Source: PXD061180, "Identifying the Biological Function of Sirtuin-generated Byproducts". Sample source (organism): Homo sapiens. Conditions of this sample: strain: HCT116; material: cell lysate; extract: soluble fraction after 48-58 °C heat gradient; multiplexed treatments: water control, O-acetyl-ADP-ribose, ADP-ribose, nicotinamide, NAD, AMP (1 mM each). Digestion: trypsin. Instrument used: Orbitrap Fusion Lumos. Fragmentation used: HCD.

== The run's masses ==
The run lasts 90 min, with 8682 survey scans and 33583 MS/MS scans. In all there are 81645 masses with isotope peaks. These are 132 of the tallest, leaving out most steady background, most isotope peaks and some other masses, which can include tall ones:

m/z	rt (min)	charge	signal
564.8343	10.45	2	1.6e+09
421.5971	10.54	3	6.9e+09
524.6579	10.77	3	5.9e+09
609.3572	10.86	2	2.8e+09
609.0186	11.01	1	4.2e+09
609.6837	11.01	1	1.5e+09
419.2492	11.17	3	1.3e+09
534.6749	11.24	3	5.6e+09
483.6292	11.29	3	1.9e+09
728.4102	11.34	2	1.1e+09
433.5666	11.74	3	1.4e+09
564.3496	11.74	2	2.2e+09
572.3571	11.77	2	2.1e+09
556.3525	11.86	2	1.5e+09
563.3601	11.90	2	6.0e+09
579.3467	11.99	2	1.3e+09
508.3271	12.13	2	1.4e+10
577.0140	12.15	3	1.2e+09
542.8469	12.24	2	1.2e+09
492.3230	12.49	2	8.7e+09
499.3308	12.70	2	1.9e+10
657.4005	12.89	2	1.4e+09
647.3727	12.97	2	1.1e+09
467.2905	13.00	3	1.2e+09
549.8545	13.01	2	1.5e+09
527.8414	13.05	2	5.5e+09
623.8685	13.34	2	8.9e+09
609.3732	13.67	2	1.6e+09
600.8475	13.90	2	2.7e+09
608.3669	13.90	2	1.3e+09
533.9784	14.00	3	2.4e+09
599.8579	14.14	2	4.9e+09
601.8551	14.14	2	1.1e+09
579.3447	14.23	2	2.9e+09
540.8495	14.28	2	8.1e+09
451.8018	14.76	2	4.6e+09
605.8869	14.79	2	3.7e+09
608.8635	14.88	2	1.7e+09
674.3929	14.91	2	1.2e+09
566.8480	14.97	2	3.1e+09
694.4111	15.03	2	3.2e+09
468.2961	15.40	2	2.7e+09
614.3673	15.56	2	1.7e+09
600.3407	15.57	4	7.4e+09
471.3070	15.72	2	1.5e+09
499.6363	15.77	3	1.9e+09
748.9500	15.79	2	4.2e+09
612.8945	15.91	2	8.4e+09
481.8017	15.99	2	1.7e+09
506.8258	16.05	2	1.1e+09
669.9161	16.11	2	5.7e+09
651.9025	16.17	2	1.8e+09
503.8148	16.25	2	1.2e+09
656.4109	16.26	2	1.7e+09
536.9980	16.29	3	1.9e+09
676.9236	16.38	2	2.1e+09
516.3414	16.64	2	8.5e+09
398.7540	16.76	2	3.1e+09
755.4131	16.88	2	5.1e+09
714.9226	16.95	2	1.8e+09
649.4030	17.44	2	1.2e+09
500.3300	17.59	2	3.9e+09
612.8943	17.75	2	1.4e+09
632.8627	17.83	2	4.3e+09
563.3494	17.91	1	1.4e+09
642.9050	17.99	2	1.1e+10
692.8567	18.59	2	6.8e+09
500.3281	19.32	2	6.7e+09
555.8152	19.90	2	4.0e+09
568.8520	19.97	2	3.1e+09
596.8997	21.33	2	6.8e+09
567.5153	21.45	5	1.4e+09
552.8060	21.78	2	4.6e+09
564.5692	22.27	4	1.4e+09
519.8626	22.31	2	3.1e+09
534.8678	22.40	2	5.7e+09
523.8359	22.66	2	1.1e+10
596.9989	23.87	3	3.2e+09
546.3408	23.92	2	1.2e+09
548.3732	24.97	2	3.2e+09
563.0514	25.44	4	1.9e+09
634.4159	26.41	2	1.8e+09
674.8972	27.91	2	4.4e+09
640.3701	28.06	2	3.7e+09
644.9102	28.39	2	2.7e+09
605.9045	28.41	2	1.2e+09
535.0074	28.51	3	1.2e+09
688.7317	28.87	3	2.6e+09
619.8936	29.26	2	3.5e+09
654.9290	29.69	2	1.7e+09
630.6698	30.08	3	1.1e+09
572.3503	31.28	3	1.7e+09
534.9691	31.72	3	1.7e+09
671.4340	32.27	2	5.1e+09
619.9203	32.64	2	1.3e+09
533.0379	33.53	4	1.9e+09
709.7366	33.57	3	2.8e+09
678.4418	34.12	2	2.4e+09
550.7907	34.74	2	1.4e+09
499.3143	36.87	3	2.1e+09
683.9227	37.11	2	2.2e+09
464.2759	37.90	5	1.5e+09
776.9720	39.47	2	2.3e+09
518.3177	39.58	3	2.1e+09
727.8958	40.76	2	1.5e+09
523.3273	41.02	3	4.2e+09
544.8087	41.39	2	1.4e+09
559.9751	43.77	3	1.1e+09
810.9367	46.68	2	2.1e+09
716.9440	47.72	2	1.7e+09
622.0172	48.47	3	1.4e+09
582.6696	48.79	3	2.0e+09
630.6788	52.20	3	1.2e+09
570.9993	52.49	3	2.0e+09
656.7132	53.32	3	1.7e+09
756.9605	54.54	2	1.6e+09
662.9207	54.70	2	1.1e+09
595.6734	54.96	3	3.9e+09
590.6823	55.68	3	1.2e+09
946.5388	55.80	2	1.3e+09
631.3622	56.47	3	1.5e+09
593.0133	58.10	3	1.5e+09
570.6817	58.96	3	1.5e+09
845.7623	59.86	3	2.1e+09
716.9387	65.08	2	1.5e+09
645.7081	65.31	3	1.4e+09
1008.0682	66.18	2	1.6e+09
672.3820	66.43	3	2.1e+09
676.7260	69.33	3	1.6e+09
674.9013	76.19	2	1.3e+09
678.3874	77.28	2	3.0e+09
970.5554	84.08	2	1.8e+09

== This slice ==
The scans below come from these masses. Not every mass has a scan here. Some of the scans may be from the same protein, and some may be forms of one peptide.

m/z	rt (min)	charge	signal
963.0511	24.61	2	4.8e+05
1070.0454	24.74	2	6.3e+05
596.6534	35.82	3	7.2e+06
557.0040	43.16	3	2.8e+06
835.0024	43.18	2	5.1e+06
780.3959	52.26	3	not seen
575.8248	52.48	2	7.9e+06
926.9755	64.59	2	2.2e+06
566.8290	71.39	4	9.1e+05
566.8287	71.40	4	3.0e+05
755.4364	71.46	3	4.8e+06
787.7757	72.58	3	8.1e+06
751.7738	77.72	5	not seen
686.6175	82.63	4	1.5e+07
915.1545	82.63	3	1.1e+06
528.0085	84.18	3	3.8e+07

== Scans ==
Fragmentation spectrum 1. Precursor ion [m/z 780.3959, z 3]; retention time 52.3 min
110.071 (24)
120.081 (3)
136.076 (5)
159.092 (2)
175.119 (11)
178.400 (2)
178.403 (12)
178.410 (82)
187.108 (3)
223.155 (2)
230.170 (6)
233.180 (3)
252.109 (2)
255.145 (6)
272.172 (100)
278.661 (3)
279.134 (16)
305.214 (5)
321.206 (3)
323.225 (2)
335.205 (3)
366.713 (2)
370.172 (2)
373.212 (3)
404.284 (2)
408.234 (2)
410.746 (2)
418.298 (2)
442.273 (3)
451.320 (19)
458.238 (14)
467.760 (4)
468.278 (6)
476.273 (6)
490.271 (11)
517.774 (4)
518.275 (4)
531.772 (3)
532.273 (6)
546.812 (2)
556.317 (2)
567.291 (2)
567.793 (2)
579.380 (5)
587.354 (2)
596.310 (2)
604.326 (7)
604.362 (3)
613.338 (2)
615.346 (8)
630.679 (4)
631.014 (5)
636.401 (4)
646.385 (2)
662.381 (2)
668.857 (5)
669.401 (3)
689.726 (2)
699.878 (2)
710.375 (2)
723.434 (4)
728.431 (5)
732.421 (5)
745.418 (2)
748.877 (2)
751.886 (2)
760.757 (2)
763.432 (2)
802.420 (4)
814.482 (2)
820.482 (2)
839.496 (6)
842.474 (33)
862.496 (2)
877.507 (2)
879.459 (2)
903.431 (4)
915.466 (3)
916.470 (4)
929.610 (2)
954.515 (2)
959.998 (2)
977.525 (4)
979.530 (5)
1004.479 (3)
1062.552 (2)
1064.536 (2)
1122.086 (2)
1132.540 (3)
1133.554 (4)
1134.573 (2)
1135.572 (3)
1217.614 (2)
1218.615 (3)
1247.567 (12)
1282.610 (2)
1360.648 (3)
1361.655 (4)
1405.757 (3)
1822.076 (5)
Ion assignments: 175.119 y1 +R | 272.172 y2 +P | 903.431 y7 | 1004.479 y8 +T | 1132.540 y9 +Q | 1247.567 y10 +D | 1360.648 y11 +I | 468.278 b1 +(tmtpro)-Y | 615.346 b2 +F | 728.431 b3 +L | 842.474 b4 +N | 979.530 b5 +H | 490.271 b5++ | 546.812 b6++ +I | 604.326 b7++ +D | 255.145 y2-NH3 | 370.172 y3-NH3 | 587.354 a2 | 814.482 a4 | 252.109 int(NH) | 110.071 immonium H | 120.081 immonium F | 136.076 immonium Y | 159.092 immonium W | 305.214 intact tag | 1361.655 y11 isotope
Candidates: {"(tmtpro)-YFLNHIDQTTTWQDPR": "99%"}

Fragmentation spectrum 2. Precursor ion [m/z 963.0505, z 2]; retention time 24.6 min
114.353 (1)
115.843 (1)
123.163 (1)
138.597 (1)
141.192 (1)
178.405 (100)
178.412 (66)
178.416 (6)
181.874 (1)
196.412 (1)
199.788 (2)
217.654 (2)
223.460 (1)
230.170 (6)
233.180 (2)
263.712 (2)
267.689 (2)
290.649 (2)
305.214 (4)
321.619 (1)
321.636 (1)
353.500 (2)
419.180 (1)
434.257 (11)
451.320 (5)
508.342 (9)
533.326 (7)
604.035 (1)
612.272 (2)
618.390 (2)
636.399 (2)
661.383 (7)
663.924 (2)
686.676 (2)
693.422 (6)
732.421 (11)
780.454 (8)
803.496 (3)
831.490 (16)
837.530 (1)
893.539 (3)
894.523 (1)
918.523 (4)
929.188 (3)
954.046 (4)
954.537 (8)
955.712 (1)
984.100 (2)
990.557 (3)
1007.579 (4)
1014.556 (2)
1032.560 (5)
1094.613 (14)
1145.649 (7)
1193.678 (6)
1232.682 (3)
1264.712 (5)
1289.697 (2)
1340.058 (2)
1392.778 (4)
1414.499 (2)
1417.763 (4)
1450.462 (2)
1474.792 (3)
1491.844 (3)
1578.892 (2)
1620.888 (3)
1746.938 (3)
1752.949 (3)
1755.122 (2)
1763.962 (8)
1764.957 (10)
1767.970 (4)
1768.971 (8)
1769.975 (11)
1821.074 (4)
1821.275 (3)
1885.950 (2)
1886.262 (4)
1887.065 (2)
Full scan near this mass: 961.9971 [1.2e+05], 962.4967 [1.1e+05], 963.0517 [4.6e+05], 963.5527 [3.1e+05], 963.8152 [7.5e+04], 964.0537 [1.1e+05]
Ion assignments: 451.320 y1 +K(tmtpro) | 508.342 y2 +G | 636.399 y3 +Q | 693.422 y4 +G | 780.454 y5 +S | 893.539 y6 +L | 1007.579 y7 +N | 1094.613 y8 +S | 1193.678 y9 +V | 1264.712 y10 +A | 1392.778 y11 +Q | 1491.844 y12 +V | 434.257 b1 +(tmtpro)-E | 533.326 b2 +V | 661.383 b3 +Q | 732.421 b4 +A | 831.490 b5 +V | 918.523 b6 +S | 1032.560 b7 +N | 1145.649 b8 +L | 1232.682 b9 +S | 1289.697 b10 +G | 1417.763 b11 +Q | 1474.792 b12 +G | 618.390 y3-H2O | 990.557 y7-NH3 | 1014.556 b7-H2O | 803.496 a5 | 954.046 p-H2O++ | 954.537 p-NH3++ | 305.214 intact tag
Candidates: {"(tmtpro)-EVQAVSNLSGQGK(tmtpro)": "99%"}

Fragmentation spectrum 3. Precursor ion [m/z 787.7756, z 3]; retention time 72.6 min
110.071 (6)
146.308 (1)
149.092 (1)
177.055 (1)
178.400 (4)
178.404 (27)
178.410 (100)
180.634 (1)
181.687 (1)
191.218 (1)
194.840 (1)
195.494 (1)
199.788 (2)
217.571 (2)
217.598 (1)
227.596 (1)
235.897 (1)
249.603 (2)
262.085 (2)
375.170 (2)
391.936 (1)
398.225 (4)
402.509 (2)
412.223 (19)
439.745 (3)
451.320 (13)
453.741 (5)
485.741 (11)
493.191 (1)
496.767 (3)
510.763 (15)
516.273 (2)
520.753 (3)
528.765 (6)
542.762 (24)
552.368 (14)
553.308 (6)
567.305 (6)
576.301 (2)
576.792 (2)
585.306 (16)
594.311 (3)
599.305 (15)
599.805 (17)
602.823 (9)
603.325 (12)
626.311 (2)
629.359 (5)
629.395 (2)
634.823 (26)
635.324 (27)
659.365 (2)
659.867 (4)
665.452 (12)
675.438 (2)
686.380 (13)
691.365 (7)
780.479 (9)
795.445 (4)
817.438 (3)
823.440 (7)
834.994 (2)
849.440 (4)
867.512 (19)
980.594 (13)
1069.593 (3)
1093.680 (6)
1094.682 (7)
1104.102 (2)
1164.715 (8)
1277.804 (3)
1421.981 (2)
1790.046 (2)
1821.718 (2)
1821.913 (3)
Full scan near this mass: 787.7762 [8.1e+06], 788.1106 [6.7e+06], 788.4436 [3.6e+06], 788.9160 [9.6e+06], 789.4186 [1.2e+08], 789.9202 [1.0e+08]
Ion assignments: 451.320 y1 +K(tmtpro) | 552.368 y2 +T | 665.452 y3 +L | 780.479 y4 +D | 867.512 y5 +S | 980.594 y6 +L | 1093.680 y7 +L | 1164.715 y8 +A | 1277.804 y9 +I | 516.273 b3 +(tmtpro)-N(-nh3)GG | 629.359 b4 +L | 686.380 b5 +G | 823.440 b6 +H | 412.223 b6++ | 485.741 b7++ +M(ox) | 542.762 b8++ +N | 599.305 b9++ +I | 634.823 b10++ +A | 691.365 b11++ +L | 626.311 b10-NH3++ | 795.445 a6 | 262.085 int(M(ox)N) | 375.170 int(M(ox)NI) | 110.071 immonium H | 599.805 b9++ isotope | 635.324 b10++ isotope | 1094.682 y7 isotope
Candidates: {"(tmtpro)-N(-nh3)GGLGHM(ox)NIALLSDLTK(tmtpro)": "70%", "another sequence or form": "30%"}

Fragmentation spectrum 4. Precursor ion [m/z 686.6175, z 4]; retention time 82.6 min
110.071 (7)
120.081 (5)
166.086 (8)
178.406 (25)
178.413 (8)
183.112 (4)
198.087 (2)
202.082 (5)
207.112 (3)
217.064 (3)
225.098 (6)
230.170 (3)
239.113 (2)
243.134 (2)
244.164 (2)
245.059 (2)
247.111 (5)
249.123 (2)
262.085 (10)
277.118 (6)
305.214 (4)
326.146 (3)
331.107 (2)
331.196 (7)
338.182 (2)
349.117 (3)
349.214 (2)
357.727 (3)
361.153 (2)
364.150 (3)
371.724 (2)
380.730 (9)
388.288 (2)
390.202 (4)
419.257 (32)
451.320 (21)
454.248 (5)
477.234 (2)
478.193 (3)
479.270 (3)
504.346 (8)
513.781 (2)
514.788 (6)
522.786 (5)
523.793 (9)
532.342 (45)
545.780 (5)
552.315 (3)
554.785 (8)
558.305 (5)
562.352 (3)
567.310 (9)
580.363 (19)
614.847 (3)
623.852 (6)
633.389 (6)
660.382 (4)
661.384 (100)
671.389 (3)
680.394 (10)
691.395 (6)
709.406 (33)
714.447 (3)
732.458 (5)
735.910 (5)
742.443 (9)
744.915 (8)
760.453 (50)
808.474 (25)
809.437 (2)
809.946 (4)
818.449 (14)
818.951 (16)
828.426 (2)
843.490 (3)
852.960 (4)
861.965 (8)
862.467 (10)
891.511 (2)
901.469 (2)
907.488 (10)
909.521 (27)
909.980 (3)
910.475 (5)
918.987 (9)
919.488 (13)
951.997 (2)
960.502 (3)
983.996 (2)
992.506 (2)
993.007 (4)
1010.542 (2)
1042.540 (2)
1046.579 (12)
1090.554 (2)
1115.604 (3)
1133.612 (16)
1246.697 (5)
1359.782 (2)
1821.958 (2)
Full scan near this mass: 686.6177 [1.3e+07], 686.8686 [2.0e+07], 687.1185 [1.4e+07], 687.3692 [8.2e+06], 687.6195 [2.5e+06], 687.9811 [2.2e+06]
Ion assignments: 451.320 y1 +K(tmtpro) | 580.363 y2 +E | 709.406 y3 +E | 808.474 y4 +V | 909.521 y5 +T | 1046.579 y6 +H | 523.793 y6++ | 1133.612 y7 +S | 567.310 y7++ | 1246.697 y8 +L | 623.852 y8++ | 1359.782 y9 +L | 680.394 y9++ | 744.915 y10++ +E | 818.449 y11++ +F | 861.965 y12++ +S | 918.987 y13++ +N | 992.506 y14++ +M(ox) | 419.257 b1 +(tmtpro)-N | 532.342 b2 +I | 661.384 b3 +E | 760.453 b4 +V | 907.488 b5 +M(ox) | 562.352 y2-H2O | 691.395 y3-H2O | 891.511 y5-H2O | 514.788 y6-H2O++ | 1115.604 y7-H2O | 558.305 y7-H2O++ | 614.847 y8-H2O++ | 671.389 y9-H2O++ | 735.910 y10-H2O++ | 809.437 y11-H2O++ | 852.960 y12-H2O++ | 909.980 y13-H2O++ | 910.475 y13-NH3++ | 960.502 y14-CH4SO++ | 983.996 y14-NH3++ | 742.443 b4-H2O | 843.490 b5-CH4SO | 1090.554 b7-H2O | 504.346 a2 | 633.389 a3 | 732.458 a4 | 202.082 int(NS) | 225.098 int(SH) | 239.113 int(HT) | 243.134 int(IE) | 247.111 int(VM(ox)) | 249.123 int(FE-CO) | 262.085 int(M(ox)N) | 277.118 int(FE) | 326.146 int(SHT) | 331.107 int(M(ox)NS-H2O) | 338.182 int(LSH) | 349.117 int(M(ox)NS) | 361.153 int(VM(ox)N) | 364.150 int(SFE) | 390.202 int(FEL) | 477.234 int(SFEL) | 478.193 int(NSFE) | 110.071 immonium H | 120.081 immonium F | 305.214 intact tag | 818.951 y11++ isotope | 862.467 y12++ isotope | 919.488 y13++ isotope | 993.007 y14++ isotope
Candidates: {"(tmtpro)-NIEVM(ox)NSFELLSHTVEEK(tmtpro)": "99%"}

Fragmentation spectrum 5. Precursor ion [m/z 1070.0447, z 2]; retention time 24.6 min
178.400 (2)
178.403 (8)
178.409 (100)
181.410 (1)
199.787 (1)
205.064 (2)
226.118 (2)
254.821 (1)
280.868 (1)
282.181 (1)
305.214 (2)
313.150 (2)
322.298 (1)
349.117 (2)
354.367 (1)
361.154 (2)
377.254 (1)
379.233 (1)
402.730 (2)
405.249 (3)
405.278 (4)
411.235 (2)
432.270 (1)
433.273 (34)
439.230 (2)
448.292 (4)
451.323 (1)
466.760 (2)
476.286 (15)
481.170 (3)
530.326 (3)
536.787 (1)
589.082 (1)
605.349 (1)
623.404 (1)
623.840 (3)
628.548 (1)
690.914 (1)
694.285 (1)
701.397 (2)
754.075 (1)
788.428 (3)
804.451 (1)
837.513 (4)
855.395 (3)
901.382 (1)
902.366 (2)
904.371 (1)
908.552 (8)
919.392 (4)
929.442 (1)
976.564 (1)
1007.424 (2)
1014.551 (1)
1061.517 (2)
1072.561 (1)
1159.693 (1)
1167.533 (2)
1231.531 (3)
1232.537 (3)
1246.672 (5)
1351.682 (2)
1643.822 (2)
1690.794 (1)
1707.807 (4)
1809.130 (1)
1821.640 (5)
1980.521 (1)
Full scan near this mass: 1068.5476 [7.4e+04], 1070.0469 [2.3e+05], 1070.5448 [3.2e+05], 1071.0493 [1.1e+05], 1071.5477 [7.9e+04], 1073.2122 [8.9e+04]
Ion assignments: 481.170 y5 | 694.285 y8 +GGV | 919.392 y10 +PQ | 1231.531 y13 +PQS | 433.273 b1 +(tmtpro)-Q | 530.326 b2 +P | 837.513 b5 +PPL | 908.552 b6 +A | 855.395 y10-CH4SO | 901.382 y10-H2O | 902.366 y10-NH3 | 1167.533 y13-CH4SO | 405.278 a1 | 282.181 int(PLA) | 313.150 int(PQS) | 349.117 int(M(ox)GGS) | 361.154 int(GGVM(ox)) | 379.233 int(PPLA) | 405.249 int(PPPL) | 439.230 int(PQGGV) | 476.286 int(PPPLA) | 305.214 intact tag | 1232.537 y13 isotope
Candidates: {"(tmtpro)-QPPPLAPQSPQGGVM(ox)GGSN": "85%", "another sequence or form": "15%"}

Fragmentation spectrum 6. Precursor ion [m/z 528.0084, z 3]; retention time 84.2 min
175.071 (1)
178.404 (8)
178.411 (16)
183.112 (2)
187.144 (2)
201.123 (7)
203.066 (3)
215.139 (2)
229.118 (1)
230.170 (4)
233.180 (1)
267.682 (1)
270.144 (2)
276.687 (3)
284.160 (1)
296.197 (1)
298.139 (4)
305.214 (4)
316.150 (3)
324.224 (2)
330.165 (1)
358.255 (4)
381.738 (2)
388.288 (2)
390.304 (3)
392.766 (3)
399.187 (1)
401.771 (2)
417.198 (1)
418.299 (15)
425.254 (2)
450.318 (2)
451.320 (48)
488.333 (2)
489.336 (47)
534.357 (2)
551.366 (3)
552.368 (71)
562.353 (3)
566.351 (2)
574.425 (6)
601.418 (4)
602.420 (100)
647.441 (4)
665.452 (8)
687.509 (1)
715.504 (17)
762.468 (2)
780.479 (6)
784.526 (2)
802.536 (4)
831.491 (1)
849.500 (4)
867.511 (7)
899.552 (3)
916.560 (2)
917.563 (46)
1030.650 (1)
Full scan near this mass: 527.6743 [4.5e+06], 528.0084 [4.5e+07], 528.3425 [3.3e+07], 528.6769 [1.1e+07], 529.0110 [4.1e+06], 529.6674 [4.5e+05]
Ion assignments: 451.320 y1 +K(tmtpro) | 552.368 y2 +T | 276.687 y2++ | 665.452 y3 +L | 780.479 y4 +D | 867.511 y5 +S | 418.299 b1 +(tmtpro)-I | 489.336 b2 +A | 602.420 b3 +L | 715.504 b4 +L | 802.536 b5 +S | 917.563 b6 +D | 1030.650 b7 +L | 534.357 y2-H2O | 267.682 y2-H2O++ | 647.441 y3-H2O | 324.224 y3-H2O++ | 762.468 y4-H2O | 381.738 y4-H2O++ | 849.500 y5-H2O | 425.254 y5-H2O++ | 784.526 b5-H2O | 899.552 b6-H2O | 390.304 a1 | 574.425 a3 | 687.509 a4 | 175.071 int(SD-CO) | 183.112 int(LS-H2O) | 187.144 int(LT-CO) | 201.123 int(LS) | 203.066 int(SD) | 215.139 int(LT) | 229.118 int(DL) | 298.139 int(LSD-H2O) | 316.150 int(LSD) | 330.165 int(DLT) | 417.198 int(SDLT) | 305.214 intact tag
Candidates: {"(tmtpro)-IALLSDLTK(tmtpro)": "99%"}

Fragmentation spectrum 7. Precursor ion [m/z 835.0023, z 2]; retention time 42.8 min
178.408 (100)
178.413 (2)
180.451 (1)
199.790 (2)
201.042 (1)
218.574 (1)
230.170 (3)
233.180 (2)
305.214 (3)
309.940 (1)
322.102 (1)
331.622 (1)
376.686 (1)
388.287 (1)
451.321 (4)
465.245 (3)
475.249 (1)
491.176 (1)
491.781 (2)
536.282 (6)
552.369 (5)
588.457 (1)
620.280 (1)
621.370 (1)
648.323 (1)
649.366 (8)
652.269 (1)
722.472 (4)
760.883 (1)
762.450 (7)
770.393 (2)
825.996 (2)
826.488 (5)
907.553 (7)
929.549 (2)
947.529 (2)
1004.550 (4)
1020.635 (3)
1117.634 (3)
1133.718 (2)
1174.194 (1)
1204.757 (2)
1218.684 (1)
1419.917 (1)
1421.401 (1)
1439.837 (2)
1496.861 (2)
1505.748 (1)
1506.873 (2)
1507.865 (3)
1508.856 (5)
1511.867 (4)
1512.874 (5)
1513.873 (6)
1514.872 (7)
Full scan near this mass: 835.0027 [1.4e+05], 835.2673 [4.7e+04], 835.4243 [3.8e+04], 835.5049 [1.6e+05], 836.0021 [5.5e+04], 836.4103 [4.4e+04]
Ion assignments: 451.321 y1 +K(tmtpro) | 552.369 y2 +T | 722.472 y4 +GI | 907.553 y6 +AN | 1020.635 y7 +I | 1133.718 y8 +I | 1204.757 y9 +A | 465.245 b1 +(tmtpro)-C(cam) | 536.282 b2 +A | 649.366 b3 +I | 762.450 b4 +I | 947.529 b6 +AN | 1004.550 b7 +G | 1117.634 b8 +I | 1218.684 b9 +T | 621.370 a3 | 825.996 p-H2O++ | 826.488 p-NH3++ | 305.214 intact tag
Candidates: {"(tmtpro)-C(cam)AIIANGITK(tmtpro)": "99%"}

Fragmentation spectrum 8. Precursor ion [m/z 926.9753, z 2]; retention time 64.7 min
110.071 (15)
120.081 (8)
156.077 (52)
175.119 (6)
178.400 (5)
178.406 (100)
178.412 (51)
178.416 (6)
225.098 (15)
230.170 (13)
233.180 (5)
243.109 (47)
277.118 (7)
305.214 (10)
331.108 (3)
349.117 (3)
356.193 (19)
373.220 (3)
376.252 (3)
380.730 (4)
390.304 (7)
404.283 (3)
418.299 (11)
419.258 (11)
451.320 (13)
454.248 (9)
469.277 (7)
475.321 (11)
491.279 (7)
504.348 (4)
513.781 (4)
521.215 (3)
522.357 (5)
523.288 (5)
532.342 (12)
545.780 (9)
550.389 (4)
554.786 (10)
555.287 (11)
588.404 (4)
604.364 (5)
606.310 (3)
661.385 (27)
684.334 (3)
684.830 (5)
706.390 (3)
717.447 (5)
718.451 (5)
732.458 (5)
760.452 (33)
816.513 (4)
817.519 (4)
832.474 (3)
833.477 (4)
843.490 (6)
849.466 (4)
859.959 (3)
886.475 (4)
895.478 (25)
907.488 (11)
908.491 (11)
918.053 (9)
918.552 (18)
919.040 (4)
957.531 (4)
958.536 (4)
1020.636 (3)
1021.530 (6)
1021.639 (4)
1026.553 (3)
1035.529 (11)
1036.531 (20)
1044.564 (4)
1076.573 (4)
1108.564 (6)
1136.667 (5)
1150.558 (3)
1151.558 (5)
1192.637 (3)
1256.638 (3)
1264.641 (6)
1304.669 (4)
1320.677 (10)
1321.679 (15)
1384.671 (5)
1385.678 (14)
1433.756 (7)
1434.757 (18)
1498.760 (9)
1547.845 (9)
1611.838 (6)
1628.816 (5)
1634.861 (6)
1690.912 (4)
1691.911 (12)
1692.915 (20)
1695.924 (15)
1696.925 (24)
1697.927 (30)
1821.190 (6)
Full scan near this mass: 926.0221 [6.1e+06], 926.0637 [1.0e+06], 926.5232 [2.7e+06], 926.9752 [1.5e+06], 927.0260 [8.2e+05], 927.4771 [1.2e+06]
Relative to scan 4, this peptide measures about 890.50 Da lighter. Shared peaks include scan 4's b1, b2, b3, b4 and b5. Shifted by that mass: scan 4's y6 to 156.077 (y1 here), y7 to 243.109 (y2 here), y8 to 356.193 (y3 here), y9 to 469.277 (y4 here).
Ion assignments: 156.077 y1 +H | 243.109 y2 +S | 356.193 y3 +L | 469.277 y4 +L | 419.258 b1 +(tmtpro)-N | 532.342 b2 +I | 661.385 b3 +E | 760.452 b4 +V | 907.488 b5 +M(ox) | 1021.530 b6 +N | 1108.564 b7 +S | 1384.671 b9 +FE | 225.098 y2-H2O | 843.490 b5-CH4SO | 957.531 b6-CH4SO | 1044.564 b7-CH4SO | 1320.677 b9-CH4SO | 1433.756 b10-CH4SO | 504.348 a2 | 732.458 a4 | 331.108 int(M(ox)NS-H2O) | 349.117 int(M(ox)NS) | 110.071 immonium H | 120.081 immonium F | 305.214 intact tag | 908.491 b5 isotope | 958.536 b6-CH4SO isotope | 1321.679 b9-CH4SO isotope
Candidates: {"(tmtpro)-NIEVM(ox)NSFELLSH": "99%"}

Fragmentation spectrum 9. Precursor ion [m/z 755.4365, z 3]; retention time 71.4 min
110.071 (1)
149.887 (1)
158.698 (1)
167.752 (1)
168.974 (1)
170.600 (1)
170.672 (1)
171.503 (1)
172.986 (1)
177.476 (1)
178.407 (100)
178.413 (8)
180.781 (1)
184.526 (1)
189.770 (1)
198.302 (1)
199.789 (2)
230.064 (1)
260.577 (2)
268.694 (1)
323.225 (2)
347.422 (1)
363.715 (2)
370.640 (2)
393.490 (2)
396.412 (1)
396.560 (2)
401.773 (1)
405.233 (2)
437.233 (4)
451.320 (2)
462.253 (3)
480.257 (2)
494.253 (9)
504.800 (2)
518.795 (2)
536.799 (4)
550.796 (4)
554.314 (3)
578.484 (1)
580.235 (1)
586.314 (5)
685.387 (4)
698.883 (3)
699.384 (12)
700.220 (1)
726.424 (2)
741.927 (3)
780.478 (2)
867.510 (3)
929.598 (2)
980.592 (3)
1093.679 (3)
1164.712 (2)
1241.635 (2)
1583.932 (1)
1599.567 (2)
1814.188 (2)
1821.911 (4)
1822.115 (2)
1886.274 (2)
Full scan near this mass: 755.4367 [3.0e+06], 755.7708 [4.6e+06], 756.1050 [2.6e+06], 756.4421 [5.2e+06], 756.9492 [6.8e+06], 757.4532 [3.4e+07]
Relative to scan 6, this peptide measures about 682.28 Da heavier. The peaks in common include that scan's y1, y4 and y5.
Ion assignments: 451.320 y1 +K(tmtpro) | 780.478 y4 +DLT | 867.510 y5 +S | 980.592 y6 +L | 1093.679 y7 +L | 1164.712 y8 +A | 726.424 b5 | 363.715 b5++ | 437.233 b6++ +M(ox) | 494.253 b7++ +N | 550.796 b8++ +I | 586.314 b9++ +A | 110.071 immonium H
Candidates: {"(tmtpro)-GGLGHM(ox)NIALLSDLTK(tmtpro)": "99%"}

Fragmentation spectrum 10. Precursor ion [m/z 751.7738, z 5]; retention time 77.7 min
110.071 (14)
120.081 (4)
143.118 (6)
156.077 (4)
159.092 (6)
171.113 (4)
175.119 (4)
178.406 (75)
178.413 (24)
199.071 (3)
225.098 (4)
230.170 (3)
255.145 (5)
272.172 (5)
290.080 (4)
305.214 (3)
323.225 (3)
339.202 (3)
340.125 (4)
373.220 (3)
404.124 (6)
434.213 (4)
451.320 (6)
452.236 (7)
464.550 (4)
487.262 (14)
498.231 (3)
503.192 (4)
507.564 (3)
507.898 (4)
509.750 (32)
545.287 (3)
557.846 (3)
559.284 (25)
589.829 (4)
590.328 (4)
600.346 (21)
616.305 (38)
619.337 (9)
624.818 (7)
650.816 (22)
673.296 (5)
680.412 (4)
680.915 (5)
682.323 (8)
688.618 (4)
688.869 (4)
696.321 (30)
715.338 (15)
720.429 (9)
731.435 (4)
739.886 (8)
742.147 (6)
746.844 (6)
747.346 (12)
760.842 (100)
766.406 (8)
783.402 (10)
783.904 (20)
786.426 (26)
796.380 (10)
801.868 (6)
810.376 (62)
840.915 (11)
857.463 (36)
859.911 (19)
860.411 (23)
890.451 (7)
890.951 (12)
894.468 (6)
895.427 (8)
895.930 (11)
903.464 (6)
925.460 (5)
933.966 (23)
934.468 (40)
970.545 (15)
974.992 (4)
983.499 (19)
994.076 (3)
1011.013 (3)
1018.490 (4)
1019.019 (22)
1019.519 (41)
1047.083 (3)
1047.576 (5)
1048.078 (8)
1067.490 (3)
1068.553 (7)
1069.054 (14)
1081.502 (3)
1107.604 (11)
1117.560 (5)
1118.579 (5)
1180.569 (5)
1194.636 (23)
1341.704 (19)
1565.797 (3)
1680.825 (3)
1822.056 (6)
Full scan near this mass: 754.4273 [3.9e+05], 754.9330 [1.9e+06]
Ion assignments: 175.119 y1 +R | 272.172 y2 +P | 373.220 y3 +T | 487.262 y4 +N | 600.346 y5 +I | 786.426 y6 +W | 857.463 y7 +A | 970.545 y8 +L | 1107.604 y9 +H | 1194.636 y10 +S | 1341.704 y11 +F | 739.886 y12++ +H | 1565.797 y13 +S | 783.402 y13++ | 1680.825 y14 +D | 840.915 y14++ | 890.451 y15++ +V | 933.966 y16++ +S | 983.499 y17++ +V | 1019.019 y18++ +A | 1068.553 y19++ +V | 619.337 b3 +(tmtpro)-ANE | 766.406 b4 +F | 903.464 b5 +H | 452.236 b5++ | 1018.490 b6 +D | 509.750 b6++ | 1117.560 b7 +V | 559.284 b7++ | 616.305 b8++ +N | 696.321 b9++ +C(cam) | 760.842 b10++ +E | 810.376 b11++ +V | 859.911 b12++ +V | 895.427 b13++ +A | 255.145 y2-NH3 | 925.460 y16-NH3++ | 974.992 y17-NH3++ | 801.868 b11-NH3++ | 143.118 int(VA-CO) | 171.113 int(VA) | 225.098 int(SH) | 290.080 int(C(cam)E) | 340.125 int(DSH) | 404.124 int(NC(cam)E) | 503.192 int(VNC(cam)E) | 110.071 immonium H | 120.081 immonium F | 159.092 immonium W | 305.214 intact tag | 783.904 y13++ isotope | 860.411 b12++ isotope | 890.951 y15++ isotope | 895.930 b13++ isotope | 934.468 y16++ isotope | 1019.519 y18++ isotope | 1069.054 y19++ isotope
Candidates: {"(tmtpro)-ANEFHDVNC(cam)EVVAVSVDSHFSHLAWINTPR": "99%"}

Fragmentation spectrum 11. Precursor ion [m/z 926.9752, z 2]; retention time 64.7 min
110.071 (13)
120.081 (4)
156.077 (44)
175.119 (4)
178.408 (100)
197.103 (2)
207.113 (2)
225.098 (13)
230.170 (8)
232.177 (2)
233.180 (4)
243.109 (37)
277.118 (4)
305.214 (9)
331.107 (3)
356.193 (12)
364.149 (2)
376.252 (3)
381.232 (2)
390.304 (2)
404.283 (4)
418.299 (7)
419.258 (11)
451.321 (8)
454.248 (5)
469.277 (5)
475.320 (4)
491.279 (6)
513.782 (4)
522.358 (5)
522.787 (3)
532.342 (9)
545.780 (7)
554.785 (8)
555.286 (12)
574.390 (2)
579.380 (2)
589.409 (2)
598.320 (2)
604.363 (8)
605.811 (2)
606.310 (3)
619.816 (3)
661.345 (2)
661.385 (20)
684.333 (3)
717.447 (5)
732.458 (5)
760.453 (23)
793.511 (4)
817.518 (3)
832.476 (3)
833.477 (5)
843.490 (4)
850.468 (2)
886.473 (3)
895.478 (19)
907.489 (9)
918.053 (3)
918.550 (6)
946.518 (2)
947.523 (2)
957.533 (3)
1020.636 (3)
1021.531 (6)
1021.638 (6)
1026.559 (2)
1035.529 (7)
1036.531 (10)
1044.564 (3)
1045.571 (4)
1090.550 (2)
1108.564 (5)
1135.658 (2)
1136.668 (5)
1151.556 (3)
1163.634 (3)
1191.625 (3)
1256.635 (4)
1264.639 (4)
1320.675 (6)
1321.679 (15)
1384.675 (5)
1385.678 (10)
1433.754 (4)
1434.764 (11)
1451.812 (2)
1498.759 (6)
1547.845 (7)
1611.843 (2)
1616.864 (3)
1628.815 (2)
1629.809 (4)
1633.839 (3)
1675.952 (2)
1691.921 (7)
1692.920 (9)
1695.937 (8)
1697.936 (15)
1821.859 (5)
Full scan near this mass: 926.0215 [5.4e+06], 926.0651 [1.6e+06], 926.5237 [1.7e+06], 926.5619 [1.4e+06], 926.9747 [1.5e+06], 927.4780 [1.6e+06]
The same precursor as scan 8 and at about the same time. Shared peaks include that scan's b5, b6, b7, b9, y1, y2, y3 and y4.
Ion assignments: 156.077 y1 +H | 243.109 y2 +S | 356.193 y3 +L | 469.277 y4 +L | 598.320 y5 +E | 419.258 b1 +(tmtpro)-N | 532.342 b2 +I | 661.385 b3 +E | 760.453 b4 +V | 907.489 b5 +M(ox) | 1021.531 b6 +N | 1108.564 b7 +S | 1384.675 b9 +FE | 225.098 y2-H2O | 843.490 b5-CH4SO | 957.533 b6-CH4SO | 1044.564 b7-CH4SO | 1090.550 b7-H2O | 1320.675 b9-CH4SO | 1433.754 b10-CH4SO | 732.458 a4 | 364.149 int(SFE) | 110.071 immonium H | 120.081 immonium F | 305.214 intact tag | 1045.571 b7-CH4SO isotope
Candidates: {"(tmtpro)-NIEVM(ox)NSFELLSH": "99%"}

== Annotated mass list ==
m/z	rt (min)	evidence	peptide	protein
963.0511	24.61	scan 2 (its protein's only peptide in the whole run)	(tmtpro)-EVQAVSNLSGQGK(tmtpro)	BANP (rests on one peptide)
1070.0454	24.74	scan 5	(tmtpro)-QPPPLAPQSPQGGVM(ox)GGSN	YAP1
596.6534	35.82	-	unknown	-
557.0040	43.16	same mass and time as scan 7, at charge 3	(tmtpro)-C(cam)AIIANGITK(tmtpro)	SUCLG2
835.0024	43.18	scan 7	(tmtpro)-C(cam)AIIANGITK(tmtpro)	SUCLG2
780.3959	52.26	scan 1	(tmtpro)-YFLNHIDQTTTWQDPR	YAP1
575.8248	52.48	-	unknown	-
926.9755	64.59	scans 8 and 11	(tmtpro)-NIEVM(ox)NSFELLSH	COPS6
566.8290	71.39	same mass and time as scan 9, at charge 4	(tmtpro)-GGLGHM(ox)NIALLSDLTK(tmtpro)	PRDX3
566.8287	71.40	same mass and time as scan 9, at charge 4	(tmtpro)-GGLGHM(ox)NIALLSDLTK(tmtpro)	PRDX3
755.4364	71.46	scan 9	(tmtpro)-GGLGHM(ox)NIALLSDLTK(tmtpro)	PRDX3
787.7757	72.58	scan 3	(tmtpro)-N(-nh3)GGLGHM(ox)NIALLSDLTK(tmtpro) (uncertain)	PRDX3, if the peptide is right
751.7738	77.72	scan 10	(tmtpro)-ANEFHDVNC(cam)EVVAVSVDSHFSHLAWINTPR	PRDX3
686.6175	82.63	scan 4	(tmtpro)-NIEVM(ox)NSFELLSHTVEEK(tmtpro)	COPS6
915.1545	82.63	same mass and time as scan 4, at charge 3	(tmtpro)-NIEVM(ox)NSFELLSHTVEEK(tmtpro)	COPS6
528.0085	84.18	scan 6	(tmtpro)-IALLSDLTK(tmtpro)	PRDX3

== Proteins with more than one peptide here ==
- Scans 1 and 5: 2 peptides of Transcriptional coactivator YAP1 (YAP1, P46937). These scans cover residues 188-203 and 281-299 of its 504 residues.
- Scans 4, 8 and 11: 2 peptides of COP9 signalosome complex subunit 6 (COPS6, Q7L5N1). These scans cover residues 80-97 of its 327 residues.
- Scans 6, 9 and 10: 3 peptides of Thioredoxin-dependent peroxide reductase, mitochondrial (PRDX3, P30048). These scans cover residues 119-148 and 151-166 of its 256 residues. Scan 3 may belong here too.